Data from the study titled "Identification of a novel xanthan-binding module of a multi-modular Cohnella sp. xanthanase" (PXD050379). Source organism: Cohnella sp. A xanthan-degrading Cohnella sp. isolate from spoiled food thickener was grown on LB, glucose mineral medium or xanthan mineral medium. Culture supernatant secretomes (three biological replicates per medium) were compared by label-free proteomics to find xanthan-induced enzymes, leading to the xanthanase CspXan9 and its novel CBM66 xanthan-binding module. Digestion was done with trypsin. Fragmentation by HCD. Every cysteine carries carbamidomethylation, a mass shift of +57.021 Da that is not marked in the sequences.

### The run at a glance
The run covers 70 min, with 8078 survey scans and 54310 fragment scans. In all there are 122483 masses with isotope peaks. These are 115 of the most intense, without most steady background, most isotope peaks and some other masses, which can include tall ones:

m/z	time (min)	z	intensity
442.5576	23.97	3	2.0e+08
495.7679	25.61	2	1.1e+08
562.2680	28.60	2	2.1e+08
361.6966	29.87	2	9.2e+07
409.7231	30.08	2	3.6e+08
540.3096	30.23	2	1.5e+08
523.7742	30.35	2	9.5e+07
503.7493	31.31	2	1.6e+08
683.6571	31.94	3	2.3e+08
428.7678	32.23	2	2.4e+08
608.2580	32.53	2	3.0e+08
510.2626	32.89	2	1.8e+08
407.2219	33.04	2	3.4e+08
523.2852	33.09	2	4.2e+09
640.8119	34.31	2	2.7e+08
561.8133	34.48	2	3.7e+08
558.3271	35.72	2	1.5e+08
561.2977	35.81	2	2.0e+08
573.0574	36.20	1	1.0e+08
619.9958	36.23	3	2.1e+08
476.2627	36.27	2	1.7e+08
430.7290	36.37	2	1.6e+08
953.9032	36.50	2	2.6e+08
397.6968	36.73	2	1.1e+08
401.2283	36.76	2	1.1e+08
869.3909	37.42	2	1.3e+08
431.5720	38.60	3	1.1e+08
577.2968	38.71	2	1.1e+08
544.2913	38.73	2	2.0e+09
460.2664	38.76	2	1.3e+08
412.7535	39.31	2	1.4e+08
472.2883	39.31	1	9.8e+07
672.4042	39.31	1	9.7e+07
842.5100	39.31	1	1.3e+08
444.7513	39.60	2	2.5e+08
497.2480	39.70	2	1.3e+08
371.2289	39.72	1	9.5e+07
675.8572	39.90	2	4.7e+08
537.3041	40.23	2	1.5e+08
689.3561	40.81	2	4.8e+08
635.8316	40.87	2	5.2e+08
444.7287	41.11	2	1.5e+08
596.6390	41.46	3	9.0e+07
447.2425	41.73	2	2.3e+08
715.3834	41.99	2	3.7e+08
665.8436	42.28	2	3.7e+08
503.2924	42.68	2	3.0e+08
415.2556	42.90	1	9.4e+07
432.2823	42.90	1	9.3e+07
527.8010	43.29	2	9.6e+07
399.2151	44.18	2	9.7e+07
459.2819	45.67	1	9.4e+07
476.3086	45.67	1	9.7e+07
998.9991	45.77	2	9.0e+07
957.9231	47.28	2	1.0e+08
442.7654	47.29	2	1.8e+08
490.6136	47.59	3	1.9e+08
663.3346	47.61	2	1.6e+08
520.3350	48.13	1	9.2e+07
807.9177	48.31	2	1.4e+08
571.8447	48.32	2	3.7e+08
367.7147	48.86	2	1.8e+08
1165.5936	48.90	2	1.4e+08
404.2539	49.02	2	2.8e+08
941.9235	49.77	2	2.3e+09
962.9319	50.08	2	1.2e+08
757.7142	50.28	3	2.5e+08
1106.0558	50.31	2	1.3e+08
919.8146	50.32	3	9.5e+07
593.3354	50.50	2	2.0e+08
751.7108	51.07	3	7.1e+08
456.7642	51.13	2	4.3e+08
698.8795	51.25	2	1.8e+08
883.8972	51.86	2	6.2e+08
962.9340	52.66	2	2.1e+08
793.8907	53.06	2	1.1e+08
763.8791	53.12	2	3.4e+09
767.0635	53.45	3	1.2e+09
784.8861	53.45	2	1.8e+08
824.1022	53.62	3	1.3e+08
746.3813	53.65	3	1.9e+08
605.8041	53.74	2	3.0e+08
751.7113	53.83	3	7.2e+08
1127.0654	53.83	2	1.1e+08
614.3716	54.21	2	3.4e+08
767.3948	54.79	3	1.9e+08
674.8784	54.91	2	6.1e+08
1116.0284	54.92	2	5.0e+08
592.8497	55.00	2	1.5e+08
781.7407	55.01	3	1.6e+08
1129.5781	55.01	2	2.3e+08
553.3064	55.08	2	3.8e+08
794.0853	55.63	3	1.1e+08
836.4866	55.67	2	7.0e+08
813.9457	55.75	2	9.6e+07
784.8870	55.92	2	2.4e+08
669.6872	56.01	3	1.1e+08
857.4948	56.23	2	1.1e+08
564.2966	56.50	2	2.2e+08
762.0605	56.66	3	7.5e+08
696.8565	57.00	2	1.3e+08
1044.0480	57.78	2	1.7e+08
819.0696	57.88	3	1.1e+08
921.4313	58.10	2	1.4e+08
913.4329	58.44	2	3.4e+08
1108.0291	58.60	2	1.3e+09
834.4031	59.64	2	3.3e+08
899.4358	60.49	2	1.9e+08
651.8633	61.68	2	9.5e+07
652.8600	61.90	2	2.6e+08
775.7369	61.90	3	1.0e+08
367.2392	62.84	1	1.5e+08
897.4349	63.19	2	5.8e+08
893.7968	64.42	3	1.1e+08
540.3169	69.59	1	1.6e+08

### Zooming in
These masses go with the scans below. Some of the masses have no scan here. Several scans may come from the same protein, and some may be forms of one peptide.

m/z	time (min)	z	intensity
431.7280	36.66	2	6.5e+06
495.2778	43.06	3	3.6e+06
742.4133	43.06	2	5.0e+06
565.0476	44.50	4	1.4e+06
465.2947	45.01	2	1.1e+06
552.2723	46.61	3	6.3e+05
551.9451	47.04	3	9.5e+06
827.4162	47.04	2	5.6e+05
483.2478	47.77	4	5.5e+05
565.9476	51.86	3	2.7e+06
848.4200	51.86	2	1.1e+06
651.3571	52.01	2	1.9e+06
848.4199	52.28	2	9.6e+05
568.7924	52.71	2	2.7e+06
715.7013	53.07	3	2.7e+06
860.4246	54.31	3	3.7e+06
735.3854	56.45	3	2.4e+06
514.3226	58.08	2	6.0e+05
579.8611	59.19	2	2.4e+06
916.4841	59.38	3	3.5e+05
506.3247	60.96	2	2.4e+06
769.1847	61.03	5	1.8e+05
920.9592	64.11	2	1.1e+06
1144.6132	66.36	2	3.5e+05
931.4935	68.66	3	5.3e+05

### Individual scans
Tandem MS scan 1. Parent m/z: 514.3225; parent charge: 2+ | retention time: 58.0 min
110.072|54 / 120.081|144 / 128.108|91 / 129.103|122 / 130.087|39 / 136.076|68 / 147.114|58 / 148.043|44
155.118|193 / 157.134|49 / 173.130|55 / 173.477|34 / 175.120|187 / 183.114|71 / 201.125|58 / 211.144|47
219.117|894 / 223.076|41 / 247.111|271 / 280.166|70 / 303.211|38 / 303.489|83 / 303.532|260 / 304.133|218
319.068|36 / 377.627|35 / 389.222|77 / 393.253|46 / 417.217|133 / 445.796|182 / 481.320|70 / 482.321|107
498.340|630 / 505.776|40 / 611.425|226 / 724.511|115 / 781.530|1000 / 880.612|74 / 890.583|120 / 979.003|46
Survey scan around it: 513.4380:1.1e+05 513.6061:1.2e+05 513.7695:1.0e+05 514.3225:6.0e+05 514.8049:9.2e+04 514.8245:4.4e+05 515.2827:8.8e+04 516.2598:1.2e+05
Peak annotations: y1 = 175.120 | b2-CH4SO = 183.114 | int IP = 211.144 | a2 = 219.117 | b2 = 247.111 | b3 = 304.133 | a4 = 389.222 | b4 = 417.217 | precursor-CH4SO++ = 482.321 | y4 = 498.340 | y5 = 611.425 | y6 = 724.511 | y7 = 781.530
Best candidate: M(+15.99)VGLIPILR (0.99)

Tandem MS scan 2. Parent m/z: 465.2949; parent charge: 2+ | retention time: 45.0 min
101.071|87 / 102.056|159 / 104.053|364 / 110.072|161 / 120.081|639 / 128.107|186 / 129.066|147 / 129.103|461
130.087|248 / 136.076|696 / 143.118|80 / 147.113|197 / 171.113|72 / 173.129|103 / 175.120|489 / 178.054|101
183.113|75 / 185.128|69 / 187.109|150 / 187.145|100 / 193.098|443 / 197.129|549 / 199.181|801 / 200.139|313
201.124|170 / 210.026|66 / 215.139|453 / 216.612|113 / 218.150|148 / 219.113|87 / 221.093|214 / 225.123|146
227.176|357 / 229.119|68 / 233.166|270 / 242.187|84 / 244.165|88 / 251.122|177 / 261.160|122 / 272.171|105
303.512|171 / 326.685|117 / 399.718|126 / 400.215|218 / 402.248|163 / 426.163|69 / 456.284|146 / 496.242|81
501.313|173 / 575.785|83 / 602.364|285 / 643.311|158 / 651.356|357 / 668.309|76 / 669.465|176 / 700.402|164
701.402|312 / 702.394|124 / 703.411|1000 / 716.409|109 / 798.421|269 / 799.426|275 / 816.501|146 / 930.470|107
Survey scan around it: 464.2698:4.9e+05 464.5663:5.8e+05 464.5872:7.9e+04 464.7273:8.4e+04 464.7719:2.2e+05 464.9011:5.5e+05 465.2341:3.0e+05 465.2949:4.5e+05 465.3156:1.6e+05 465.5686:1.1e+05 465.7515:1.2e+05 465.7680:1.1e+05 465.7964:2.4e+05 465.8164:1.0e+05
Peak annotations: y1 = 175.120 | a2 = 199.181 | b2 = 227.176 | y3 = 402.248 | precursor-H2O++ = 456.284 | y4 = 501.313 | y5 = 602.364 | y6 = 703.411 | y7 = 816.501
Best candidate: LLTTVLNR (0.95)

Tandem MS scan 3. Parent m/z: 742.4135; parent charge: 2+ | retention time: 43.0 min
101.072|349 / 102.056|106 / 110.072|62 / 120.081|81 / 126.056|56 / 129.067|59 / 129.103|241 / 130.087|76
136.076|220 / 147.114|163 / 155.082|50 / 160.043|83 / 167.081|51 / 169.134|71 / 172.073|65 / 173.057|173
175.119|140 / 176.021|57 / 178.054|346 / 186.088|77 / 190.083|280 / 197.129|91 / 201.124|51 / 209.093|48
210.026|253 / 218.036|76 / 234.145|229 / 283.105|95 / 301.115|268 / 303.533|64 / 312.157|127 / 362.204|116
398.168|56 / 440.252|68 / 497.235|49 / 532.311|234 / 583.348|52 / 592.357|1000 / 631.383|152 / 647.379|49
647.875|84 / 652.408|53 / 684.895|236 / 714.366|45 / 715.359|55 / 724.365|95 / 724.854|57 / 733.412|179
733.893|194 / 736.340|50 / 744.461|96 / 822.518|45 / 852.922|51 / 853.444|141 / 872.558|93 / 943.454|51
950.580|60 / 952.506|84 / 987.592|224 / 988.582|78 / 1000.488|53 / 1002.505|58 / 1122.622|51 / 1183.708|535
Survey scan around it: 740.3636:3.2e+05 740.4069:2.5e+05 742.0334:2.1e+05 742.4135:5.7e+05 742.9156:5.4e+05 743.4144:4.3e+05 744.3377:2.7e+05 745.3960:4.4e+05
Peak annotations: imm. Q = 101.072 | y1-H2O = 129.103 | y1-NH3 = 130.087 | y1 = 147.114 | int PV-CO = 169.134 | b2 = 173.057 | int GQ = 186.088 | int PV = 197.129 | y2 = 234.145 | b3-H2O = 283.105 | b3 = 301.115 | int PVD = 312.157 | y3 = 362.204 | b4 = 398.168 | int PVDK = 440.252 | b5 = 497.235 | y5 = 532.311 | y11-H2O++ = 583.348 | y11++ = 592.357 | y6 = 631.383 | y12-H2O++ = 647.379 | y12-NH3++ = 647.875 | int PVDKLV = 652.408 | y13++ = 684.895 | precursor-H2O++ = 733.412 | precursor-NH3++ = 733.893 | y7 = 744.461 | b8 = 853.444 | y8 = 872.558 | b9 = 952.506 | y9 = 987.592 | b11 = 1122.622 | y11 = 1183.708
Best candidate: DGQPVDKLVGLQSK (0.99)

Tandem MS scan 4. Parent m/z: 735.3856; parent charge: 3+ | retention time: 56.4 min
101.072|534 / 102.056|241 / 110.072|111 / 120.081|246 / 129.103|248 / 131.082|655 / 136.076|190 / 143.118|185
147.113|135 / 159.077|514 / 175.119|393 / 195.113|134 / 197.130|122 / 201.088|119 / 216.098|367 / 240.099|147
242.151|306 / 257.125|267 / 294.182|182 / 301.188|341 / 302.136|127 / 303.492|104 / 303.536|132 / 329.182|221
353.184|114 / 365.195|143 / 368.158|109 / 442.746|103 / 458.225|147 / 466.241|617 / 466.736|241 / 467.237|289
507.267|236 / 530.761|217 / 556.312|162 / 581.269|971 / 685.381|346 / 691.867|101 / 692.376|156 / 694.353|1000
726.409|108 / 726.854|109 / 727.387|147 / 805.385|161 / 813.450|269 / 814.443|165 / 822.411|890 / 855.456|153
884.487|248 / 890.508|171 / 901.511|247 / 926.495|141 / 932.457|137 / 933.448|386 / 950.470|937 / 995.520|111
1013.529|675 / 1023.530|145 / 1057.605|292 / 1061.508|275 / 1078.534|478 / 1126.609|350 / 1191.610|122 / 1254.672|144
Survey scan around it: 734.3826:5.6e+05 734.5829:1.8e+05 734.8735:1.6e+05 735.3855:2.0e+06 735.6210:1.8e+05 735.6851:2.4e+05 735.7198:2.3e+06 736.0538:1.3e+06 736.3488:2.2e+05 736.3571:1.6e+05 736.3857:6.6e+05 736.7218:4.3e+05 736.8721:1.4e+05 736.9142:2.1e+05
Peak annotations: imm. Q = 101.072 | imm. E = 102.056 | y1 = 175.119 | int GLGT = 329.182 | y7-H2O++ = 466.736 | y8-H2O++ = 530.761 | b9 = 855.456 | y7-H2O = 932.457 | y7-NH3 = 933.448 | y7 = 950.470 | y8-NH3 = 1061.508 | y8 = 1078.534 | b12 = 1126.609 | b13 = 1254.672
Best candidate: ALQN(+0.98)GLGTVLGTQESWLLM(+15.99)R (0.40)

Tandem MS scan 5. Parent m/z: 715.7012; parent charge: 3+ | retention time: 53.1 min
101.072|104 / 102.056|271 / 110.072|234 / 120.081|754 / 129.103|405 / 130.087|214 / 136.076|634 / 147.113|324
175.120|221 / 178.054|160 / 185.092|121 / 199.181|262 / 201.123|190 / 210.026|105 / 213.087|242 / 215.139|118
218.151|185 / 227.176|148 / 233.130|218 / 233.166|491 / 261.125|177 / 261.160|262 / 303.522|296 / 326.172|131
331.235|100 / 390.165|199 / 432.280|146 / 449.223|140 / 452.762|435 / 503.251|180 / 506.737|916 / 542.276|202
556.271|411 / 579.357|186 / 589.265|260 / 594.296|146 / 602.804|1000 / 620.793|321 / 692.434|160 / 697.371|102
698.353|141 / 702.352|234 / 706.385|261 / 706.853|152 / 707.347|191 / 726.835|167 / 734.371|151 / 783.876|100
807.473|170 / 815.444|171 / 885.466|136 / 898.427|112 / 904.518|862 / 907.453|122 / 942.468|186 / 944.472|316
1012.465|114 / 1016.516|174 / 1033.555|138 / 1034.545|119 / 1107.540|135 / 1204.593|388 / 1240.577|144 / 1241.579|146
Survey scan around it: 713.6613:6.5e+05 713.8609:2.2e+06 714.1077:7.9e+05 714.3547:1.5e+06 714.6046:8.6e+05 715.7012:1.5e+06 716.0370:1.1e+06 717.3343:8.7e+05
Peak annotations: none made
Best candidate: no confident match

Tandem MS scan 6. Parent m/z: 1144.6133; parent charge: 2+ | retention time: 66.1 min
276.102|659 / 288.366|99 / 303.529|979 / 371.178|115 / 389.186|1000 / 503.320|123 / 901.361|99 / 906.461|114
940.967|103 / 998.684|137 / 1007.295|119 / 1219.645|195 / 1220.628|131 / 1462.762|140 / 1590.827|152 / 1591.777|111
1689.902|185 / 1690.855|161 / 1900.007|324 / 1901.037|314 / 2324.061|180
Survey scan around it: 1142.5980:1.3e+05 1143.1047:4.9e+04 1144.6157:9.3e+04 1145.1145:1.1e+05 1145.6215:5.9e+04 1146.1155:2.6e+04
Peak annotations: b2 = 276.102 | b3-H2O = 371.178 | b3 = 389.186 | y5 = 503.320 | y15 = 1590.827 | y16 = 1689.902
Best candidate: M(+15.99)QLPIVEELSSE(+14.02)LQGTATIAK (0.30)

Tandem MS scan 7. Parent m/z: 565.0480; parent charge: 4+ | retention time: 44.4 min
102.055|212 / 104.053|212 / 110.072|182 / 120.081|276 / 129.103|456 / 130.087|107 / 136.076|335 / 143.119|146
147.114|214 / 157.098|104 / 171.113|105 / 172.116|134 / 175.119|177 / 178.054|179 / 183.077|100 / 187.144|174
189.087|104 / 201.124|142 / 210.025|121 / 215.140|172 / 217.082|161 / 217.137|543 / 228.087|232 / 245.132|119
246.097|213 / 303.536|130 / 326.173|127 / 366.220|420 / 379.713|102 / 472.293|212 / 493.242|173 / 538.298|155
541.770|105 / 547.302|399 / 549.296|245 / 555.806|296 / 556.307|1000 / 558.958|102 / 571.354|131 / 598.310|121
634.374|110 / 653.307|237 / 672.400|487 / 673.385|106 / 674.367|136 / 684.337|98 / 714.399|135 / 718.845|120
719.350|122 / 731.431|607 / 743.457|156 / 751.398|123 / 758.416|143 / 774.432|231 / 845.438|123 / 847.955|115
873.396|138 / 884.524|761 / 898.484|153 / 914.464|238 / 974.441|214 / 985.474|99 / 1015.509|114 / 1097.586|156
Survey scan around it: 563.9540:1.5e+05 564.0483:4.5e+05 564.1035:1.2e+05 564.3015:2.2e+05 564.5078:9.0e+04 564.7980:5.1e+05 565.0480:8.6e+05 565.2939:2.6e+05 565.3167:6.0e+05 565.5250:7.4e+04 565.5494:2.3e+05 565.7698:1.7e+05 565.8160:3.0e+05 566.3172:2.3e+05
Peak annotations: imm. E = 102.055 | imm. M = 104.053 | imm. H = 110.072 | imm. F = 120.081 | y1-H2O = 129.103 | y1-NH3 = 130.087 | y1 = 147.114 | a2 = 217.137 | b2 = 245.132 | y10++ = 549.296 | y12++ = 674.367 | y14++ = 774.432 | y15++ = 847.955 | y16++ = 898.484 | y10 = 1097.586
Best candidate: MLSETFTVIHPSGFHARPTK with an M+1 precursor (0.90)

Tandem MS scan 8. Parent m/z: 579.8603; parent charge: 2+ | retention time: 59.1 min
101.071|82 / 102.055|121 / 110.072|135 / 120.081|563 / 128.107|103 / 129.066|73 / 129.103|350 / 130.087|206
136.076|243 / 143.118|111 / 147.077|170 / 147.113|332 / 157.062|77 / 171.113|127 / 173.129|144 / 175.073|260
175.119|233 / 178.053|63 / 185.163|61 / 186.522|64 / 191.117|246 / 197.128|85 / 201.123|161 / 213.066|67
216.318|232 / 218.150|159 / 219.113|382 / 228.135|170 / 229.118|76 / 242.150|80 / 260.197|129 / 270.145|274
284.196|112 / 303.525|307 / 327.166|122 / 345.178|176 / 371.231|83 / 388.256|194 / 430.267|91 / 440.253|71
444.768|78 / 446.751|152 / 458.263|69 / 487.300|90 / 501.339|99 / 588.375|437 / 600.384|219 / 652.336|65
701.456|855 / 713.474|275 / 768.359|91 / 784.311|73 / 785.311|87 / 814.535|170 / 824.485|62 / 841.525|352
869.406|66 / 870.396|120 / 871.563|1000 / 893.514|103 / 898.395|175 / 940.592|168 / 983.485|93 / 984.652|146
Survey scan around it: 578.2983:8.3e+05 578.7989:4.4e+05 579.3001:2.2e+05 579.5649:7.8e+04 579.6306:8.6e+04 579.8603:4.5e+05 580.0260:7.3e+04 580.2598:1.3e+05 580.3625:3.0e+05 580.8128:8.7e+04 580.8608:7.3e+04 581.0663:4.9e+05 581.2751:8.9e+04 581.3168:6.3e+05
Peak annotations: y1-H2O = 129.103 | y1-NH3 = 130.087 | int LG-CO = 143.118 | a2 = 147.077 | y1 = 147.113 | b2-H2O = 157.062 | int LG = 171.113 | b2 = 175.073 | y2-NH3 = 201.123 | y2 = 218.150 | int GLA = 242.150 | b3-H2O = 270.145 | int LGL = 284.196 | b4-H2O = 327.166 | b4 = 345.178 | y4-NH3 = 371.231 | y4 = 388.256 | a5 = 430.267 | b5-H2O = 440.253 | b5 = 458.263 | y5 = 501.339 | y6 = 588.375 | y7 = 701.456 | y8 = 814.535 | y9 = 871.563 | y10 = 984.652
Best candidate: SSLGLLSLGLAK (0.99)

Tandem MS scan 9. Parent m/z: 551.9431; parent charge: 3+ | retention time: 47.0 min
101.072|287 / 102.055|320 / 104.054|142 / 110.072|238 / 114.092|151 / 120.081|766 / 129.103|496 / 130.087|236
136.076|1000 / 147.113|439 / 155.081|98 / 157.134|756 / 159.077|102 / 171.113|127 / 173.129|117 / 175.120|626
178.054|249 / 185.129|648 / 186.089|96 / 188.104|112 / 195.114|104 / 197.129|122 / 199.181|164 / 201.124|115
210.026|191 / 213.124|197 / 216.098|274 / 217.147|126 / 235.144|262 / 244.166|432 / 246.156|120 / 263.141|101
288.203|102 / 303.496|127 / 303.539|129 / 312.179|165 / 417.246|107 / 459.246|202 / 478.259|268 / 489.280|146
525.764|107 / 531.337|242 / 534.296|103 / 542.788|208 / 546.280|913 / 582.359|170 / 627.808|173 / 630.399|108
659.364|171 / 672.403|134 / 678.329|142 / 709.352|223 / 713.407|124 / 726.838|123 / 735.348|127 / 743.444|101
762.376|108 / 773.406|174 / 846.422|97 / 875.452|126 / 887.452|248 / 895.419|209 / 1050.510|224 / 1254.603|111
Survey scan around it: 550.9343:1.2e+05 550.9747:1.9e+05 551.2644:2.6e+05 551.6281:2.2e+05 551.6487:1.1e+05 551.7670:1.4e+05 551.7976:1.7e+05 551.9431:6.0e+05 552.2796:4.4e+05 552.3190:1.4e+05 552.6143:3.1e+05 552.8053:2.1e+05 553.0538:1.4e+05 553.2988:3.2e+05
Peak annotations: imm. H = 110.072 | imm. F = 120.081 | imm. Y = 136.076 | a2 = 157.134 | int TG = 159.077 | int LS-CO = 173.129 | y1 = 175.120 | b2 = 185.129 | int AN = 186.089 | int NT-CO = 188.104 | int LS = 201.124 | int NT = 216.098 | y2 = 312.179 | y3 = 459.246 | y8++ = 525.764 | y4 = 546.280 | y10++ = 627.808 | y5 = 659.364 | y11++ = 678.329 | y12-NH3++ = 726.838 | y12++ = 735.348 | y6 = 773.406 | y7 = 887.452 | y8 = 1050.510 | y10 = 1254.603
Best candidate: LANTGFYNNLSFHR (0.99)

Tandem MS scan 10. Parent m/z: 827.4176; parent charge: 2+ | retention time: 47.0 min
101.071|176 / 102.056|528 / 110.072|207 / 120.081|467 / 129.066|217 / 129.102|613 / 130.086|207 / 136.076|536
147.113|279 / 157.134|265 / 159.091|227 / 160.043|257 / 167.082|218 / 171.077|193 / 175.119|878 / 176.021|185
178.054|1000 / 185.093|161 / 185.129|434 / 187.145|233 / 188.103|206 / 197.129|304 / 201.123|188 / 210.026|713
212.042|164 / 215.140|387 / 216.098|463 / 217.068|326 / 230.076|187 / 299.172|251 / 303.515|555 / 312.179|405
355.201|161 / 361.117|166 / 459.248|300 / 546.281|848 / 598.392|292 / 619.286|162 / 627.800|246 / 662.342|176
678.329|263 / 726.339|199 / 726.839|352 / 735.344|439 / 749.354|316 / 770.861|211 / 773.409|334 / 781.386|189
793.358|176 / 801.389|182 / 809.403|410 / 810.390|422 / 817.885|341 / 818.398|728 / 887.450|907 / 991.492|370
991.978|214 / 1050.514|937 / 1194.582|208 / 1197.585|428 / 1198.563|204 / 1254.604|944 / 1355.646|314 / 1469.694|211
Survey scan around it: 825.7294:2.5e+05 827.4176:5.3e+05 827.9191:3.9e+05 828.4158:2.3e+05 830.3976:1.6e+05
The same neutral mass as scan 9, in a different charge state and at about the same time. The peaks in common include scan 9's y4, y6, y7, y8, y10, y10++, y11++ and y12++.
Peak annotations: imm. H = 110.072 | imm. F = 120.081 | imm. Y = 136.076 | a2 = 157.134 | y1 = 175.119 | b2 = 185.129 | int NT-CO = 188.103 | int LS = 201.123 | int NT = 216.098 | b3 = 299.172 | y2 = 312.179 | y3 = 459.248 | y4 = 546.281 | y10-NH3++ = 619.286 | y10++ = 627.800 | y11++ = 678.329 | y12-H2O++ = 726.339 | y12-NH3++ = 726.839 | y12++ = 735.344 | b7-H2O = 749.354 | y13++ = 770.861 | y6 = 773.409 | precursor-H2O++ = 818.398 | y7 = 887.450 | y8 = 1050.514 | y9 = 1197.585 | y10 = 1254.604 | y11 = 1355.646 | y12 = 1469.694
Best candidate: LANTGFYNNLSFHR (0.99)

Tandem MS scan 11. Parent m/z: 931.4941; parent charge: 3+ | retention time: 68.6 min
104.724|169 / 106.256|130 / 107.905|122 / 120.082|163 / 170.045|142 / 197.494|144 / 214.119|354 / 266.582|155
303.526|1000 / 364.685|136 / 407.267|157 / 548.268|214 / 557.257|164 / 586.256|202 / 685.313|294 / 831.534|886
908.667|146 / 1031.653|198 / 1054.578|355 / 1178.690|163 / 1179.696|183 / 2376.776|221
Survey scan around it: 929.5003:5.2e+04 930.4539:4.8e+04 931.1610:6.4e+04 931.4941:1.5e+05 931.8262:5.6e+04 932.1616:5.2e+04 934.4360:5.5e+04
Peak annotations: imm. F = 120.082 | b2 = 214.119 | y3 = 407.267 | b5 = 557.257 | b6 = 685.313 | y7 = 831.534 | y9 = 1031.653 | y19++ = 1054.578 | y10 = 1178.690 | y10 isotope = 1179.696
Best candidate: VNVDEQPELASQ(+0.98)FGVM(+15.99)SIPTLILFK (0.50); else VNVDEQPELASQFGVM(+15.99)SIPTLILFK with an M+1 precursor (0.40)
The extra dalton could be deamidation or an isotope peak.

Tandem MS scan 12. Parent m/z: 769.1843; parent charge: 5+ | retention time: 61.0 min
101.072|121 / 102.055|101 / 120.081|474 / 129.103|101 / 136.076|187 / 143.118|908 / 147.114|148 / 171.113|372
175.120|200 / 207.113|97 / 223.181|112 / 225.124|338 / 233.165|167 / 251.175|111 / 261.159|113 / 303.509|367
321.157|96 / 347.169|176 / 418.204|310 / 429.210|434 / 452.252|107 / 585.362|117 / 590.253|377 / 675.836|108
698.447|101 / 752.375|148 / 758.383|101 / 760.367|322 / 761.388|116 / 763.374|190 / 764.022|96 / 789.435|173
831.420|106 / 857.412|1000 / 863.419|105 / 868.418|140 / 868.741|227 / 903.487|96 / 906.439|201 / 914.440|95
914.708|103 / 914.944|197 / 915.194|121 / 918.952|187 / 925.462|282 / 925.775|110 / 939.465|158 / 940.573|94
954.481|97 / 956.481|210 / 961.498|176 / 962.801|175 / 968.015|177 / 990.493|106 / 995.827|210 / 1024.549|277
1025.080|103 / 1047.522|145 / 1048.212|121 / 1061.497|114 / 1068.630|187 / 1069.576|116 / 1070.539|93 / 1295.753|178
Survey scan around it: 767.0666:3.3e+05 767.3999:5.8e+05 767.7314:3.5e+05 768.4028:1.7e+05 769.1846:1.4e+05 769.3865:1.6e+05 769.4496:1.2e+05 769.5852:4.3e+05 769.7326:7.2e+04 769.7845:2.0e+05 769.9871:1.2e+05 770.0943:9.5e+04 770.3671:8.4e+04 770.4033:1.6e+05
Peak annotations: imm. Q = 101.072 | imm. E = 102.055 | imm. F = 120.081 | imm. Y = 136.076 | a2 = 143.118 | b2 = 171.113 | y1 = 175.120 | int IF-CO = 233.165 | int IF = 261.159 | y3 = 347.169 | y4 = 418.204 | y9++ = 429.210 | y6 = 590.253 | y8 = 760.367 | y9 = 857.412 | y10-NH3 = 939.465 | y10 = 956.481 | b26+++ = 962.801 | b27+++ = 995.827 | y20++ = 1061.497 | y11 = 1069.576
Best candidate: AVQEAH(+15.99)PEIDIFVAALDSHLNEHGYIVPGLGDAGDR (0.10); else AVQEAHP(+15.99)EIDIFVAALDSHLNEHGYIVPGLGDAGDR (0.10); else AVQEAHPEIDIFVAALDSH(+15.99)LNEHGYIVPGLGDAGDR (0.05); else AVQEAHPEIDIFVAALDSHLNEH(+15.99)GYIVPGLGDAGDR (0.05)
The peaks do not settle the modification site.

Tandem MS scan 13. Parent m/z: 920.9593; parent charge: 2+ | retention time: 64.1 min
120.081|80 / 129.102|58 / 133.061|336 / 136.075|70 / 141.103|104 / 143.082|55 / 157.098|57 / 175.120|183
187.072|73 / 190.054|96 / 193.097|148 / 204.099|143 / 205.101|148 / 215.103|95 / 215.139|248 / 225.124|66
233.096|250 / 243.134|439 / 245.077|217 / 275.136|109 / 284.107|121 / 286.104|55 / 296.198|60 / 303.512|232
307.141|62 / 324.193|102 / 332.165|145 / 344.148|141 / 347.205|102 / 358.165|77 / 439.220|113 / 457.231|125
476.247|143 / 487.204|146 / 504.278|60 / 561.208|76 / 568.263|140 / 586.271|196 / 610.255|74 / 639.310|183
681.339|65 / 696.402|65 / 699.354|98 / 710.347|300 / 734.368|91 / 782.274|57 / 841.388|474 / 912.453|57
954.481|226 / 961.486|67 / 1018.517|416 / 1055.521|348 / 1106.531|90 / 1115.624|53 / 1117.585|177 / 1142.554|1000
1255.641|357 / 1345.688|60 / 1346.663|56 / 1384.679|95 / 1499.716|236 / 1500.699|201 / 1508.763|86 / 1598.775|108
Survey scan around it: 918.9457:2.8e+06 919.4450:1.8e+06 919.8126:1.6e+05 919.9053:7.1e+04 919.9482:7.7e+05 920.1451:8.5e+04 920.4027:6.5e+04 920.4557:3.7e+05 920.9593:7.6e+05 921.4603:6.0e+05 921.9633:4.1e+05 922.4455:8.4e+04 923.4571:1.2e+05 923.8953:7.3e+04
Peak annotations: imm. Y = 136.075 | y1 = 175.120 | int VD = 215.103 | a2 = 215.139 | b2-H2O = 225.124 | b2 = 243.134 | int DE = 245.077 | b3-H2O = 324.193 | int VDE = 344.148 | y3 = 347.205 | b4-H2O = 439.220 | b4 = 457.231 | y4 = 476.247 | b5-H2O = 568.263 | b5 = 586.271 | y5 = 639.310 | b6 = 699.354 | y6 = 710.347 | y7 = 841.388 | y8 = 954.481 | y9 = 1055.521 | y10 = 1142.554 | y11 = 1255.641 | y12 = 1384.679 | y13 = 1499.716 | y14 = 1598.775
Best candidate: ELVDEISTLMAYEATR (0.99)

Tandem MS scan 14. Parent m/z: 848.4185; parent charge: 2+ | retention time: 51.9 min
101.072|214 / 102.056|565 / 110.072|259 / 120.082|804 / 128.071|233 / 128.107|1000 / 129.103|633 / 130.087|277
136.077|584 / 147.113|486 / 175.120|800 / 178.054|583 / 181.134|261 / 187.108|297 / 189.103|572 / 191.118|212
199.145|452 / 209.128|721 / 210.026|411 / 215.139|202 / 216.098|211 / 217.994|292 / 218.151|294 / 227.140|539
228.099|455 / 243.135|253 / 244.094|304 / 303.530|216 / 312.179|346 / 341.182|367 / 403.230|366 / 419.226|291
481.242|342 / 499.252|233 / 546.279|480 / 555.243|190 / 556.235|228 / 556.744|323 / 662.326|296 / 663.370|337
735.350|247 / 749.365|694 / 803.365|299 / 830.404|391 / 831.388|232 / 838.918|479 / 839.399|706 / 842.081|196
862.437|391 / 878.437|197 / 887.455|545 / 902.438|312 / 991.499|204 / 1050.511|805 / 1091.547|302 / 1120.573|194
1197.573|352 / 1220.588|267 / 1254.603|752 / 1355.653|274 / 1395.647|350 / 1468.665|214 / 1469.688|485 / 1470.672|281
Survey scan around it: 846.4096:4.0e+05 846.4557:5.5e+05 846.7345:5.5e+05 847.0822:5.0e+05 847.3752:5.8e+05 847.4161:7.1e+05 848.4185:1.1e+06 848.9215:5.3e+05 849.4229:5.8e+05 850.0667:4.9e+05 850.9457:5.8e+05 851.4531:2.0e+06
Compared with scan 10, this peptide measures about 42.00 Da heavier. The peaks in common include scan 10's y4, y7, y8, y9, y10, y11, y12 and y12++. Shifted by that mass: that scan's b3 to 341.182.
Peak annotations: imm. H = 110.072 | imm. F = 120.082 | a1 = 128.107 | imm. Y = 136.077 | y1 = 175.120 | a2 = 199.145 | b2-H2O = 209.128 | int NT = 216.098 | b2 = 227.140 | y2 = 312.179 | b3 = 341.182 | b5-H2O = 481.242 | b5 = 499.252 | y4 = 546.279 | y12++ = 735.350 | y7 = 887.455 | y8 = 1050.511 | y9 = 1197.573 | y10 = 1254.603 | y11 = 1355.653 | y12 = 1469.688
Best candidate: (+42.01)-LANTGFYNNLSFHR (0.85)

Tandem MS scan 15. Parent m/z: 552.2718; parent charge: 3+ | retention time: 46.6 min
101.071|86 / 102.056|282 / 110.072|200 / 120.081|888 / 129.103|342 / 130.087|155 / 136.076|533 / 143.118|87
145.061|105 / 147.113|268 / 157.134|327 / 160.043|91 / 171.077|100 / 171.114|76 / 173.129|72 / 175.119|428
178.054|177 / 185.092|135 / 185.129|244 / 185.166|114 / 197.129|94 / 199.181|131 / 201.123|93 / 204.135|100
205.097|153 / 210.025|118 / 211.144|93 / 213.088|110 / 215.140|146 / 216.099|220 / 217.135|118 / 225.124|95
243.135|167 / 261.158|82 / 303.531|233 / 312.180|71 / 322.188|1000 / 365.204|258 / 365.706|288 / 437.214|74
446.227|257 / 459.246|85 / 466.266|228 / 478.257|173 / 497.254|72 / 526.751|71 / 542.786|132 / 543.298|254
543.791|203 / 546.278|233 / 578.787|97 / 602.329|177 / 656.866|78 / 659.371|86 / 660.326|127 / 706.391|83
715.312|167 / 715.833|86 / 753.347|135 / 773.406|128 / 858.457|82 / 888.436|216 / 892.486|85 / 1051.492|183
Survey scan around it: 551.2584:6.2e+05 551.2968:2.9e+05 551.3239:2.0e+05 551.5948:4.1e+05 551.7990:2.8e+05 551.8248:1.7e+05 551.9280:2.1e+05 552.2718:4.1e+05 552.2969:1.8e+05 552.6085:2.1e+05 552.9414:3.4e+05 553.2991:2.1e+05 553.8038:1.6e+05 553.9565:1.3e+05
Relative to scan 10, the neutral mass is about 0.97 Da heavier. Shared peaks include that scan's b2, y1, y2, y3, y4 and y6. Shifted by that mass: scan 10's y7 to 888.436, y8 to 1051.492.
Peak annotations: imm. H = 110.072 | imm. F = 120.081 | imm. Y = 136.076 | a2 = 157.134 | y1 = 175.119 | b2 = 185.129 | y2 = 312.180 | y3 = 459.246 | y4 = 546.278 | y5 = 659.371 | y6 = 773.406 | y7 = 888.436 | y8 = 1051.492
Best candidate: LANTGFYN(+0.98)NLSFHR (0.95)

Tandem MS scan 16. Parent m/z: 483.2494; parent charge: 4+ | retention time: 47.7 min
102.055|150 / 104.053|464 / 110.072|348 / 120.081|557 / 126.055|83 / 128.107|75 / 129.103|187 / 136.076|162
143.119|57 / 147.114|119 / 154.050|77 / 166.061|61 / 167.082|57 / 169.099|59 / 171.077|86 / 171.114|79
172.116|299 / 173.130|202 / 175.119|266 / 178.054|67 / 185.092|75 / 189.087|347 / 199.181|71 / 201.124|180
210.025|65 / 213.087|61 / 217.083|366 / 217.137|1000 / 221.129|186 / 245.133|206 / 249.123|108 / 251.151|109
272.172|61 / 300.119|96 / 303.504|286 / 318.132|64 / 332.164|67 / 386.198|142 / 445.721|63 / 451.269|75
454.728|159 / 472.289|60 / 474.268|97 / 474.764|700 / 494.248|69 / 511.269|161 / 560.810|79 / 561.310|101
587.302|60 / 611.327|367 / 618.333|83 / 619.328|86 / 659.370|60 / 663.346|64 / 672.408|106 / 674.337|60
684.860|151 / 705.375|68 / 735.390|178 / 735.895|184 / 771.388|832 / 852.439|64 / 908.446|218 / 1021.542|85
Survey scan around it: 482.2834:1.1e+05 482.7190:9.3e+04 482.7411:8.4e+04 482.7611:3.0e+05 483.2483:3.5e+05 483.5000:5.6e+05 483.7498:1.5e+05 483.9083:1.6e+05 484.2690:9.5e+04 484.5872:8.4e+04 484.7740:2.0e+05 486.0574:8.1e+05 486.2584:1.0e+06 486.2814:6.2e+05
Peak annotations: imm. E = 102.055 | imm. M = 104.053 | imm. H = 110.072 | imm. F = 120.081 | int PS-H2O = 167.082 | int LS-CO = 173.130 | y1 = 175.119 | int PS = 185.092 | int SE-CO = 189.087 | int LS = 201.124 | int SE = 217.083 | a2 = 217.137 | int TF-CO = 221.129 | b2 = 245.133 | int TF = 249.123 | int IH = 251.151 | int SET-H2O = 300.119 | int SET = 318.132 | b3 = 332.164 | y7++ = 386.198 | y8-H2O++ = 445.721 | int TVIH = 451.269 | y8++ = 454.728 | y9++ = 511.269 | y10++ = 560.810 | y10++ isotope = 561.310 | y5 = 587.302 | y11++ = 611.327 | y6 = 674.337 | y12++ = 684.860 | y13++ = 735.390 | y13++ isotope = 735.895 | y7 = 771.388 | y8 = 908.446 | y9 = 1021.542
Best candidate: MLSETFTVIHPSGFHAR (0.99)

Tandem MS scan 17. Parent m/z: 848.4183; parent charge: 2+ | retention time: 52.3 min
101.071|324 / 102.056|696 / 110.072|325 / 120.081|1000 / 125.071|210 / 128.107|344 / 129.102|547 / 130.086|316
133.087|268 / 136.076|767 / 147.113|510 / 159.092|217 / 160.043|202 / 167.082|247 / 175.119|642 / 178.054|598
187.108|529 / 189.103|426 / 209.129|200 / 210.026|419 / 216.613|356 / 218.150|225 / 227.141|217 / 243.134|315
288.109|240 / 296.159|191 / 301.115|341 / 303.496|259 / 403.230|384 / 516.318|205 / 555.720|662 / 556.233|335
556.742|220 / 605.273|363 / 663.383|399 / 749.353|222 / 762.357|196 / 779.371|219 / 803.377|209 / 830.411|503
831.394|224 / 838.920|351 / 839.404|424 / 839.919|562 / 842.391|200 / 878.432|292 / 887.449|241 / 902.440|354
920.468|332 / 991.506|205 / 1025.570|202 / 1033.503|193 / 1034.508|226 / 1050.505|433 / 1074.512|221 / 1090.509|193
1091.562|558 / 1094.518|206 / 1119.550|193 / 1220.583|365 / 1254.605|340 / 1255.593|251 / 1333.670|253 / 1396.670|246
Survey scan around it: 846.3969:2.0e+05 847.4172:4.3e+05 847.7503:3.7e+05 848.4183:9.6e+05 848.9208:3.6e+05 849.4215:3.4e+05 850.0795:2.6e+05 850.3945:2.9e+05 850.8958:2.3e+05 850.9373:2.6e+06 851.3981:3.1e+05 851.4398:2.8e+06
Same neutral mass and time as scan 14, whose b2, y7, y8 and y10 recur. So this is probably the same peptide, though this scan can't settle it alone.
Peak annotations: none made
Best candidate: unassigned

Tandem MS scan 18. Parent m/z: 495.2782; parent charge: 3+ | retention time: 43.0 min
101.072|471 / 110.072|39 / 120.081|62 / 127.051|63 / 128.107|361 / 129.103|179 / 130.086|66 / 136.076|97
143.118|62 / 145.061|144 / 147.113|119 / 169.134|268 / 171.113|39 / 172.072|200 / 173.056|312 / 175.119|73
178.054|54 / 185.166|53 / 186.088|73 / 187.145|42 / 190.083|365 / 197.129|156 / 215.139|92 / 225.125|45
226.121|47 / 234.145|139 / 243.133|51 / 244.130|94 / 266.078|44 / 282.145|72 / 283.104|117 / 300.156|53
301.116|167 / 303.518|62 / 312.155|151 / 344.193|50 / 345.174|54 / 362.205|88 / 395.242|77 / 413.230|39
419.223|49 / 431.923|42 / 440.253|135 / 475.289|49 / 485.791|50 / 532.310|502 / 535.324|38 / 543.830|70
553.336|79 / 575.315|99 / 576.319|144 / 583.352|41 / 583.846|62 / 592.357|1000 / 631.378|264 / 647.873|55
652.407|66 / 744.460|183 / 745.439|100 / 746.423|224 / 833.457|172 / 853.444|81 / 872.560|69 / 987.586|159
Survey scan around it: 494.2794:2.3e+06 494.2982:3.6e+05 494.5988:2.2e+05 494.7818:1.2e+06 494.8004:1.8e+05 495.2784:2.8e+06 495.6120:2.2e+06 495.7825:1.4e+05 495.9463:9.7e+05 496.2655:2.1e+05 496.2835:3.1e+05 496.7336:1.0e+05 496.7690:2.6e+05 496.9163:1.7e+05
The same neutral mass as scan 3, in a different charge state and at about the same time. Shared peaks include scan 3's y2, y3, y5, y6, y7, y8, y9 and y11++.
Peak annotations: imm. Q = 101.072 | y1-H2O = 129.103 | y1-NH3 = 130.086 | int GL-CO = 143.118 | a2 = 145.061 | y1 = 147.113 | int PV-CO = 169.134 | int GL = 171.113 | b2 = 173.056 | int GQ = 186.088 | int PV = 197.129 | int QP = 226.121 | y2 = 234.145 | int DK = 244.130 | b3-H2O = 283.104 | b3 = 301.116 | int PVD = 312.155 | y3-H2O = 344.193 | y3-NH3 = 345.174 | y3 = 362.205 | y11+++ = 395.242 | int PVDK = 440.253 | y4 = 475.289 | y5 = 532.310 | y10++ = 543.830 | int PVDKL = 553.336 | y11-H2O++ = 583.352 | y11-NH3++ = 583.846 | y11++ = 592.357 | y6 = 631.378 | y12-NH3++ = 647.873 | int PVDKLV = 652.407 | y7 = 744.460 | b8 = 853.444 | y8 = 872.560 | y9 = 987.586
Best candidate: DGQPVDKLVGLQSK (0.99)

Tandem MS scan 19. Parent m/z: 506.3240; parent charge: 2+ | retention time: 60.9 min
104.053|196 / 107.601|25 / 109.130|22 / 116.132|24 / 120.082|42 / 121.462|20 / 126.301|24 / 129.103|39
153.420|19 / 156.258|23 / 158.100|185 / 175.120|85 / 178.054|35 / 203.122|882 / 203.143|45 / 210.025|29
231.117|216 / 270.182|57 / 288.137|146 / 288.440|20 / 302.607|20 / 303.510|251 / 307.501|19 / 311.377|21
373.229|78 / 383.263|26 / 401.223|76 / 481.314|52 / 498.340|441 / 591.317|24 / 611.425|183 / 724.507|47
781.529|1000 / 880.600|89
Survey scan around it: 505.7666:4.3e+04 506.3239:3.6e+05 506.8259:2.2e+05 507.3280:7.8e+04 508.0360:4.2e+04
Relative to scan 1, the neutral mass is about 16.00 Da lighter. Shared peaks include scan 1's y1, y4, y5, y6 and y7. Moved by the same mass: scan 1's b2 to 231.117, b3 to 288.137, b4 to 401.223.
Peak annotations: imm. M = 104.053 | y1 = 175.120 | a2 = 203.122 | b2 = 231.117 | int VGL = 270.182 | b3 = 288.137 | a4 = 373.229 | int VGLI = 383.263 | b4 = 401.223 | y4-NH3 = 481.314 | y4 = 498.340 | y5 = 611.425 | y6 = 724.507 | y7 = 781.529 | y8 = 880.600
Best candidate: MVGLIPILR (0.99)

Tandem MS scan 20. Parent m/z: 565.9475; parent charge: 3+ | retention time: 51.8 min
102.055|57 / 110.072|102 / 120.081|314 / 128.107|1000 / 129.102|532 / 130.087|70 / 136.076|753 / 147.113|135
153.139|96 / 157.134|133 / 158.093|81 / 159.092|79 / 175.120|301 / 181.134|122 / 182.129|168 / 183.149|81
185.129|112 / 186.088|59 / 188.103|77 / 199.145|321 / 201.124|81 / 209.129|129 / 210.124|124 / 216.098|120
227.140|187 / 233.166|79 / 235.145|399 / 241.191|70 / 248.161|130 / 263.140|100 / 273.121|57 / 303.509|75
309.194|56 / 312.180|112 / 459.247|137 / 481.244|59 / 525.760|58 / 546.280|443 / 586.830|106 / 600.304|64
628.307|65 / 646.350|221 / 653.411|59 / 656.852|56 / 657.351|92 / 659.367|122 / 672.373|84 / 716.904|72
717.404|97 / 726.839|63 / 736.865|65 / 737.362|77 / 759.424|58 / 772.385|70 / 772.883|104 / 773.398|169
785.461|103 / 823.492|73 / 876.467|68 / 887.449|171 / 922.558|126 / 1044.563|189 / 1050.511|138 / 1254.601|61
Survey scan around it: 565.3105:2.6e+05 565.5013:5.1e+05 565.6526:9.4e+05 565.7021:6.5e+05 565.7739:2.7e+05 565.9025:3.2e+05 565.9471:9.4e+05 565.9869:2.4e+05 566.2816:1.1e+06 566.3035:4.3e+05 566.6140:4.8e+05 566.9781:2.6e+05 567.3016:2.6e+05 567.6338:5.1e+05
Same neutral mass as scan 14, in a different charge state and at about the same time. Recurring here: that scan's b2, y1, y2, y4, y7, y8 and y10.
Peak annotations: imm. H = 110.072 | imm. F = 120.081 | a1 = 128.107 | imm. Y = 136.076 | y1-NH3 = 158.093 | y1 = 175.120 | int AN = 186.088 | int NT-CO = 188.103 | a2 = 199.145 | int LS = 201.124 | b2-H2O = 209.129 | int NT = 216.098 | b2 = 227.140 | int NTG = 273.121 | y2 = 312.180 | y3 = 459.247 | b5-H2O = 481.244 | y8++ = 525.760 | y4 = 546.280 | b6-H2O = 628.307 | y5 = 659.367 | y12-NH3++ = 726.839 | y6 = 773.398 | y7 = 887.449 | y8 = 1050.511 | y10 = 1254.601
Best candidate: (+42.01)-LANTGFYNNLSFHR (0.80)

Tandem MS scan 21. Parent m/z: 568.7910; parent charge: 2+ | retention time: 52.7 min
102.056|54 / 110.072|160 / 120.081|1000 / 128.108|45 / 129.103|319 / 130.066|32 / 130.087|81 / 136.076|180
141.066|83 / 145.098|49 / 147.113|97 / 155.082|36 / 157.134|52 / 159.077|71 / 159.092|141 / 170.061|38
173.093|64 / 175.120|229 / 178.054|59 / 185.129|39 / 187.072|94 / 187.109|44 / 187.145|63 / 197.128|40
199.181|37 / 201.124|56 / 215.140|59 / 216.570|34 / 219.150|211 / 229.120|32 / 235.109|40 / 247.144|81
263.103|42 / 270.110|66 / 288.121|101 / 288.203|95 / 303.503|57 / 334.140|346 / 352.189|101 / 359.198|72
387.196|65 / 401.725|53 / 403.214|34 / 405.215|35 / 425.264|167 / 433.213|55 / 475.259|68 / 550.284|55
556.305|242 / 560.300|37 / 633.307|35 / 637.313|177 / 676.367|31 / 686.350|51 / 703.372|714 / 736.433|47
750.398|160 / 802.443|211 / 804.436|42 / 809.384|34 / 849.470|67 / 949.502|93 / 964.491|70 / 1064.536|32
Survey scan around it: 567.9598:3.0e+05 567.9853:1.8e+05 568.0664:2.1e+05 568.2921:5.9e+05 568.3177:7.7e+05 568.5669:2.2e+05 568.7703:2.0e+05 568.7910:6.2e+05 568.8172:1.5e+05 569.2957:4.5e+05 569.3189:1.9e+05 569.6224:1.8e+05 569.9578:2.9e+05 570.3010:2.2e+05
Peak annotations: imm. F = 120.081 | a2 = 145.098 | b2-H2O = 155.082 | b2 = 173.093 | y1 = 175.120 | b3-H2O = 270.110 | b3 = 288.121 | y3 = 403.214 | y4 = 550.284 | y5 = 637.313 | y6 = 750.398 | y7 = 849.470 | y8 = 964.491
Best candidate: ATDVLSFPMR (0.90)
Probably co-isolated: ADFVFMHLR, charge 2, m/z 568.29; its peaks: b2 = 187.072 | y2 = 288.203 | b3 = 334.140 | y3 = 425.264 | b4 = 433.213 | y4 = 556.305 | y5 = 703.372 | y6 = 802.443 | y8 = 1064.536

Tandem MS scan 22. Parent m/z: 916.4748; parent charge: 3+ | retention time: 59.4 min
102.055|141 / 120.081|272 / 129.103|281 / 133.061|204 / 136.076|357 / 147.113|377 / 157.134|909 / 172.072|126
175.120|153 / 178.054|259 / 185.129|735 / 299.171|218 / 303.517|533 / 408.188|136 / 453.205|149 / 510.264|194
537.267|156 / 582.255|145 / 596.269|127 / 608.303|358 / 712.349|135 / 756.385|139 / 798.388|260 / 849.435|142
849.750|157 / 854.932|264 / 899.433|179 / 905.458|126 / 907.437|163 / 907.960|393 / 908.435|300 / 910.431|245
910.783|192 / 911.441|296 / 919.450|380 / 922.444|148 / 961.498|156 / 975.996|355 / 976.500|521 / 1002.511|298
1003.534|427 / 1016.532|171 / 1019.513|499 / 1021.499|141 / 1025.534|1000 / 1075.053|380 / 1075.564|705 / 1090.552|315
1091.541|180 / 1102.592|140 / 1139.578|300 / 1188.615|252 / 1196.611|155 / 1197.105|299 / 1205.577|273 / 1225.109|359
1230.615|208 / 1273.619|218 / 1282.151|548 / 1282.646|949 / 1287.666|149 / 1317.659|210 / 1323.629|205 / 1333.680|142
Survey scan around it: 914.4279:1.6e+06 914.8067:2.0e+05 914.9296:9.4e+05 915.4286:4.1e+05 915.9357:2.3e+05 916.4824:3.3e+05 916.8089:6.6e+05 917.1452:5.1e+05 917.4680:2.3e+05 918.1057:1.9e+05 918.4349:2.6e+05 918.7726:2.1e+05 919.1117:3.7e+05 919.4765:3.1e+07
Peak annotations: imm. E = 102.055 | imm. F = 120.081 | y1-H2O = 129.103 | y1 = 147.113 | a2 = 157.134 | int NG = 172.072 | b2 = 185.129 | b3 = 299.171 | b5-NH3 = 453.205 | y9++ = 510.264 | y4 = 537.267 | b6-NH3 = 582.255 | y5 = 608.303 | y14++ = 798.388 | y15++ = 854.932 | y16-H2O++ = 910.431 | precursor-NH3+++ = 910.783 | y16++ = 919.450 | b18-H2O++ = 961.498 | y17++ = 975.996 | y17++ isotope = 976.500 | y18-H2O++ = 1016.532 | y9 = 1019.513 | y18++ = 1025.534 | y19++ = 1075.053 | y10 = 1090.552 | y20++ = 1139.578 | y21++ = 1196.611 | y21++ isotope = 1197.105 | y11 = 1205.577 | y22++ = 1225.109 | y23-NH3++ = 1273.619 | y23++ = 1282.151 | b12-NH3 = 1282.646 | y24++ = 1317.659 | y12 = 1333.680
Best candidate: LANGNEVVIELFDKDAPNTVANFEK (0.99)

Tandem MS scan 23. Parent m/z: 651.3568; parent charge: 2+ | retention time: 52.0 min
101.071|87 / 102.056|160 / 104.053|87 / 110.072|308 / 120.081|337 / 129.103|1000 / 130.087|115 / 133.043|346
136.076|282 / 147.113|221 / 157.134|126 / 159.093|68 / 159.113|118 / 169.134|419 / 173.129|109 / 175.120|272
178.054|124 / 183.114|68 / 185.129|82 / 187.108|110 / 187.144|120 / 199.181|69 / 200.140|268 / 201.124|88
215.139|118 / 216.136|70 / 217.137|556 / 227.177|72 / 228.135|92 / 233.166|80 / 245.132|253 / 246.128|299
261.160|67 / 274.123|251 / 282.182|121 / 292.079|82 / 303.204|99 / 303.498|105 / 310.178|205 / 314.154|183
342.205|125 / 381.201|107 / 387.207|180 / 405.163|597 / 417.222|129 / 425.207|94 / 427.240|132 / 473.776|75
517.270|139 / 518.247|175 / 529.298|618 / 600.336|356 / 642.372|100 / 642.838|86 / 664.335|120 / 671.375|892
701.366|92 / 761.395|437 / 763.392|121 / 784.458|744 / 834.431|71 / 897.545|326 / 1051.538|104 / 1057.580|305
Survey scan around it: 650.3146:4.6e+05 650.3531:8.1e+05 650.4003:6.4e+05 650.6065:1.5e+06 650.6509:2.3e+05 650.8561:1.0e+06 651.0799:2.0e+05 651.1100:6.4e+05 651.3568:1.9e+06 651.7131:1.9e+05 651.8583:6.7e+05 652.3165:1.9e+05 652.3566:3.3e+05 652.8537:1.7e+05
Peak annotations: imm. E = 102.056 | imm. M = 104.053 | y1-H2O = 129.103 | y1-NH3 = 130.087 | imm. C(cam) = 133.043 | y1 = 147.113 | a2 = 217.137 | b2 = 245.132 | y3 = 303.204 | int CLI = 387.207 | b3 = 405.163 | b4 = 518.247 | y5 = 529.298 | y6 = 600.336 | precursor-NH3++ = 642.838 | y7 = 671.375 | y8 = 784.458 | y9 = 897.545 | y10 = 1057.580
Best candidate: LMCLIAAPEGVK (0.99)

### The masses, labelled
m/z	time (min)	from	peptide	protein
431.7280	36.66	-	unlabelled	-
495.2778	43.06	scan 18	DGQPVDKLVGLQSK	trxA
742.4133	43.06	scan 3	DGQPVDKLVGLQSK	trxA
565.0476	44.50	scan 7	MLSETFTVIHPSGFHARPTK with an M+1 precursor	HPr family phosphocarrier protein (A0ABT6TRM1)
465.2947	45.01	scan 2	LLTTVLNR	cysteine-S-conjugate beta-lyase (A0ABT6TCV7)
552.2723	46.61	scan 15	LANTGFYN(+0.98)NLSFHR	Peptidyl-prolyl cis-trans isomerase (A0ABT6TF17)
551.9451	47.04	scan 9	LANTGFYNNLSFHR	Peptidyl-prolyl cis-trans isomerase (A0ABT6TF17)
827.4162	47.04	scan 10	LANTGFYNNLSFHR	Peptidyl-prolyl cis-trans isomerase (A0ABT6TF17)
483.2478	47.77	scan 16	MLSETFTVIHPSGFHAR	HPr family phosphocarrier protein (A0ABT6TRM1)
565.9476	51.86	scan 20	(+42.01)-LANTGFYNNLSFHR (uncertain)	Peptidyl-prolyl cis-trans isomerase (A0ABT6TF17), if the peptide is right
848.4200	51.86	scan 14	(+42.01)-LANTGFYNNLSFHR	Peptidyl-prolyl cis-trans isomerase (A0ABT6TF17)
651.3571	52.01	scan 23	LMCLIAAPEGVK	upp
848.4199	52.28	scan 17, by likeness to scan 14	(+42.01)-LANTGFYNNLSFHR	Peptidyl-prolyl cis-trans isomerase (A0ABT6TF17)
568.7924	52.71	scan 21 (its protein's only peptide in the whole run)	ATDVLSFPMR	ybeY (rests on one peptide)
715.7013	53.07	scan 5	unlabelled	-
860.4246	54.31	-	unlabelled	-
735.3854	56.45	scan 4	ALQN(+0.98)GLGTVLGTQESWLLM(+15.99)R (only a guess)	cysteine-S-conjugate beta-lyase (A0ABT6TCV7), if the peptide is right
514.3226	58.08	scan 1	M(+15.99)VGLIPILR	upp
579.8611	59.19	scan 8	SSLGLLSLGLAK	HPr family phosphocarrier protein (A0ABT6TRM1)
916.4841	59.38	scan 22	LANGNEVVIELFDKDAPNTVANFEK	Peptidyl-prolyl cis-trans isomerase (A0ABT6TF17)
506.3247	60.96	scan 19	MVGLIPILR	upp
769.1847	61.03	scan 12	AVQEAH(+15.99)PEIDIFVAALDSHLNEHGYIVPGLGDAGDR (only a guess)	upp, if the peptide is right
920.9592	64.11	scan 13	ELVDEISTLMAYEATR	upp
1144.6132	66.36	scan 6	M(+15.99)QLPIVEELSSE(+14.02)LQGTATIAK (only a guess)	trxA, if the peptide is right
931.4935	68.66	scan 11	VNVDEQPELASQ(+0.98)FGVM(+15.99)SIPTLILFK (uncertain)	trxA

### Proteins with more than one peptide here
- Scans 1, 13, 19 and 23: 3 peptides of Uracil phosphoribosyltransferase (upp, A0ABT6TTR0, Cohnella hashimotonis). These scans cover residues 31-46, 71-79 and 157-168 of its 209 residues. Scan 12 may belong here too.
- Scans 3, 11 and 18: 2 peptides of Thioredoxin (trxA, A0ABT6TTN4, Cohnella hashimotonis). These scans cover residues 54-92 of its 103 residues. Scan 6 may belong here too.
- Scans 7, 8 and 16: 3 peptides of HPr family phosphocarrier protein (KB449_28410, A0ABT6TRM1, Cohnella hashimotonis). These scans cover residues 1-20 and 46-57 of its 87 residues.
- Scans 9, 10, 14, 15 and 22: 2 peptides of Peptidyl-prolyl cis-trans isomerase (KB449_10660, A0ABT6TF17, Cohnella hashimotonis). These scans cover residues 9-47 of its 142 residues. Scan 20 may belong here too.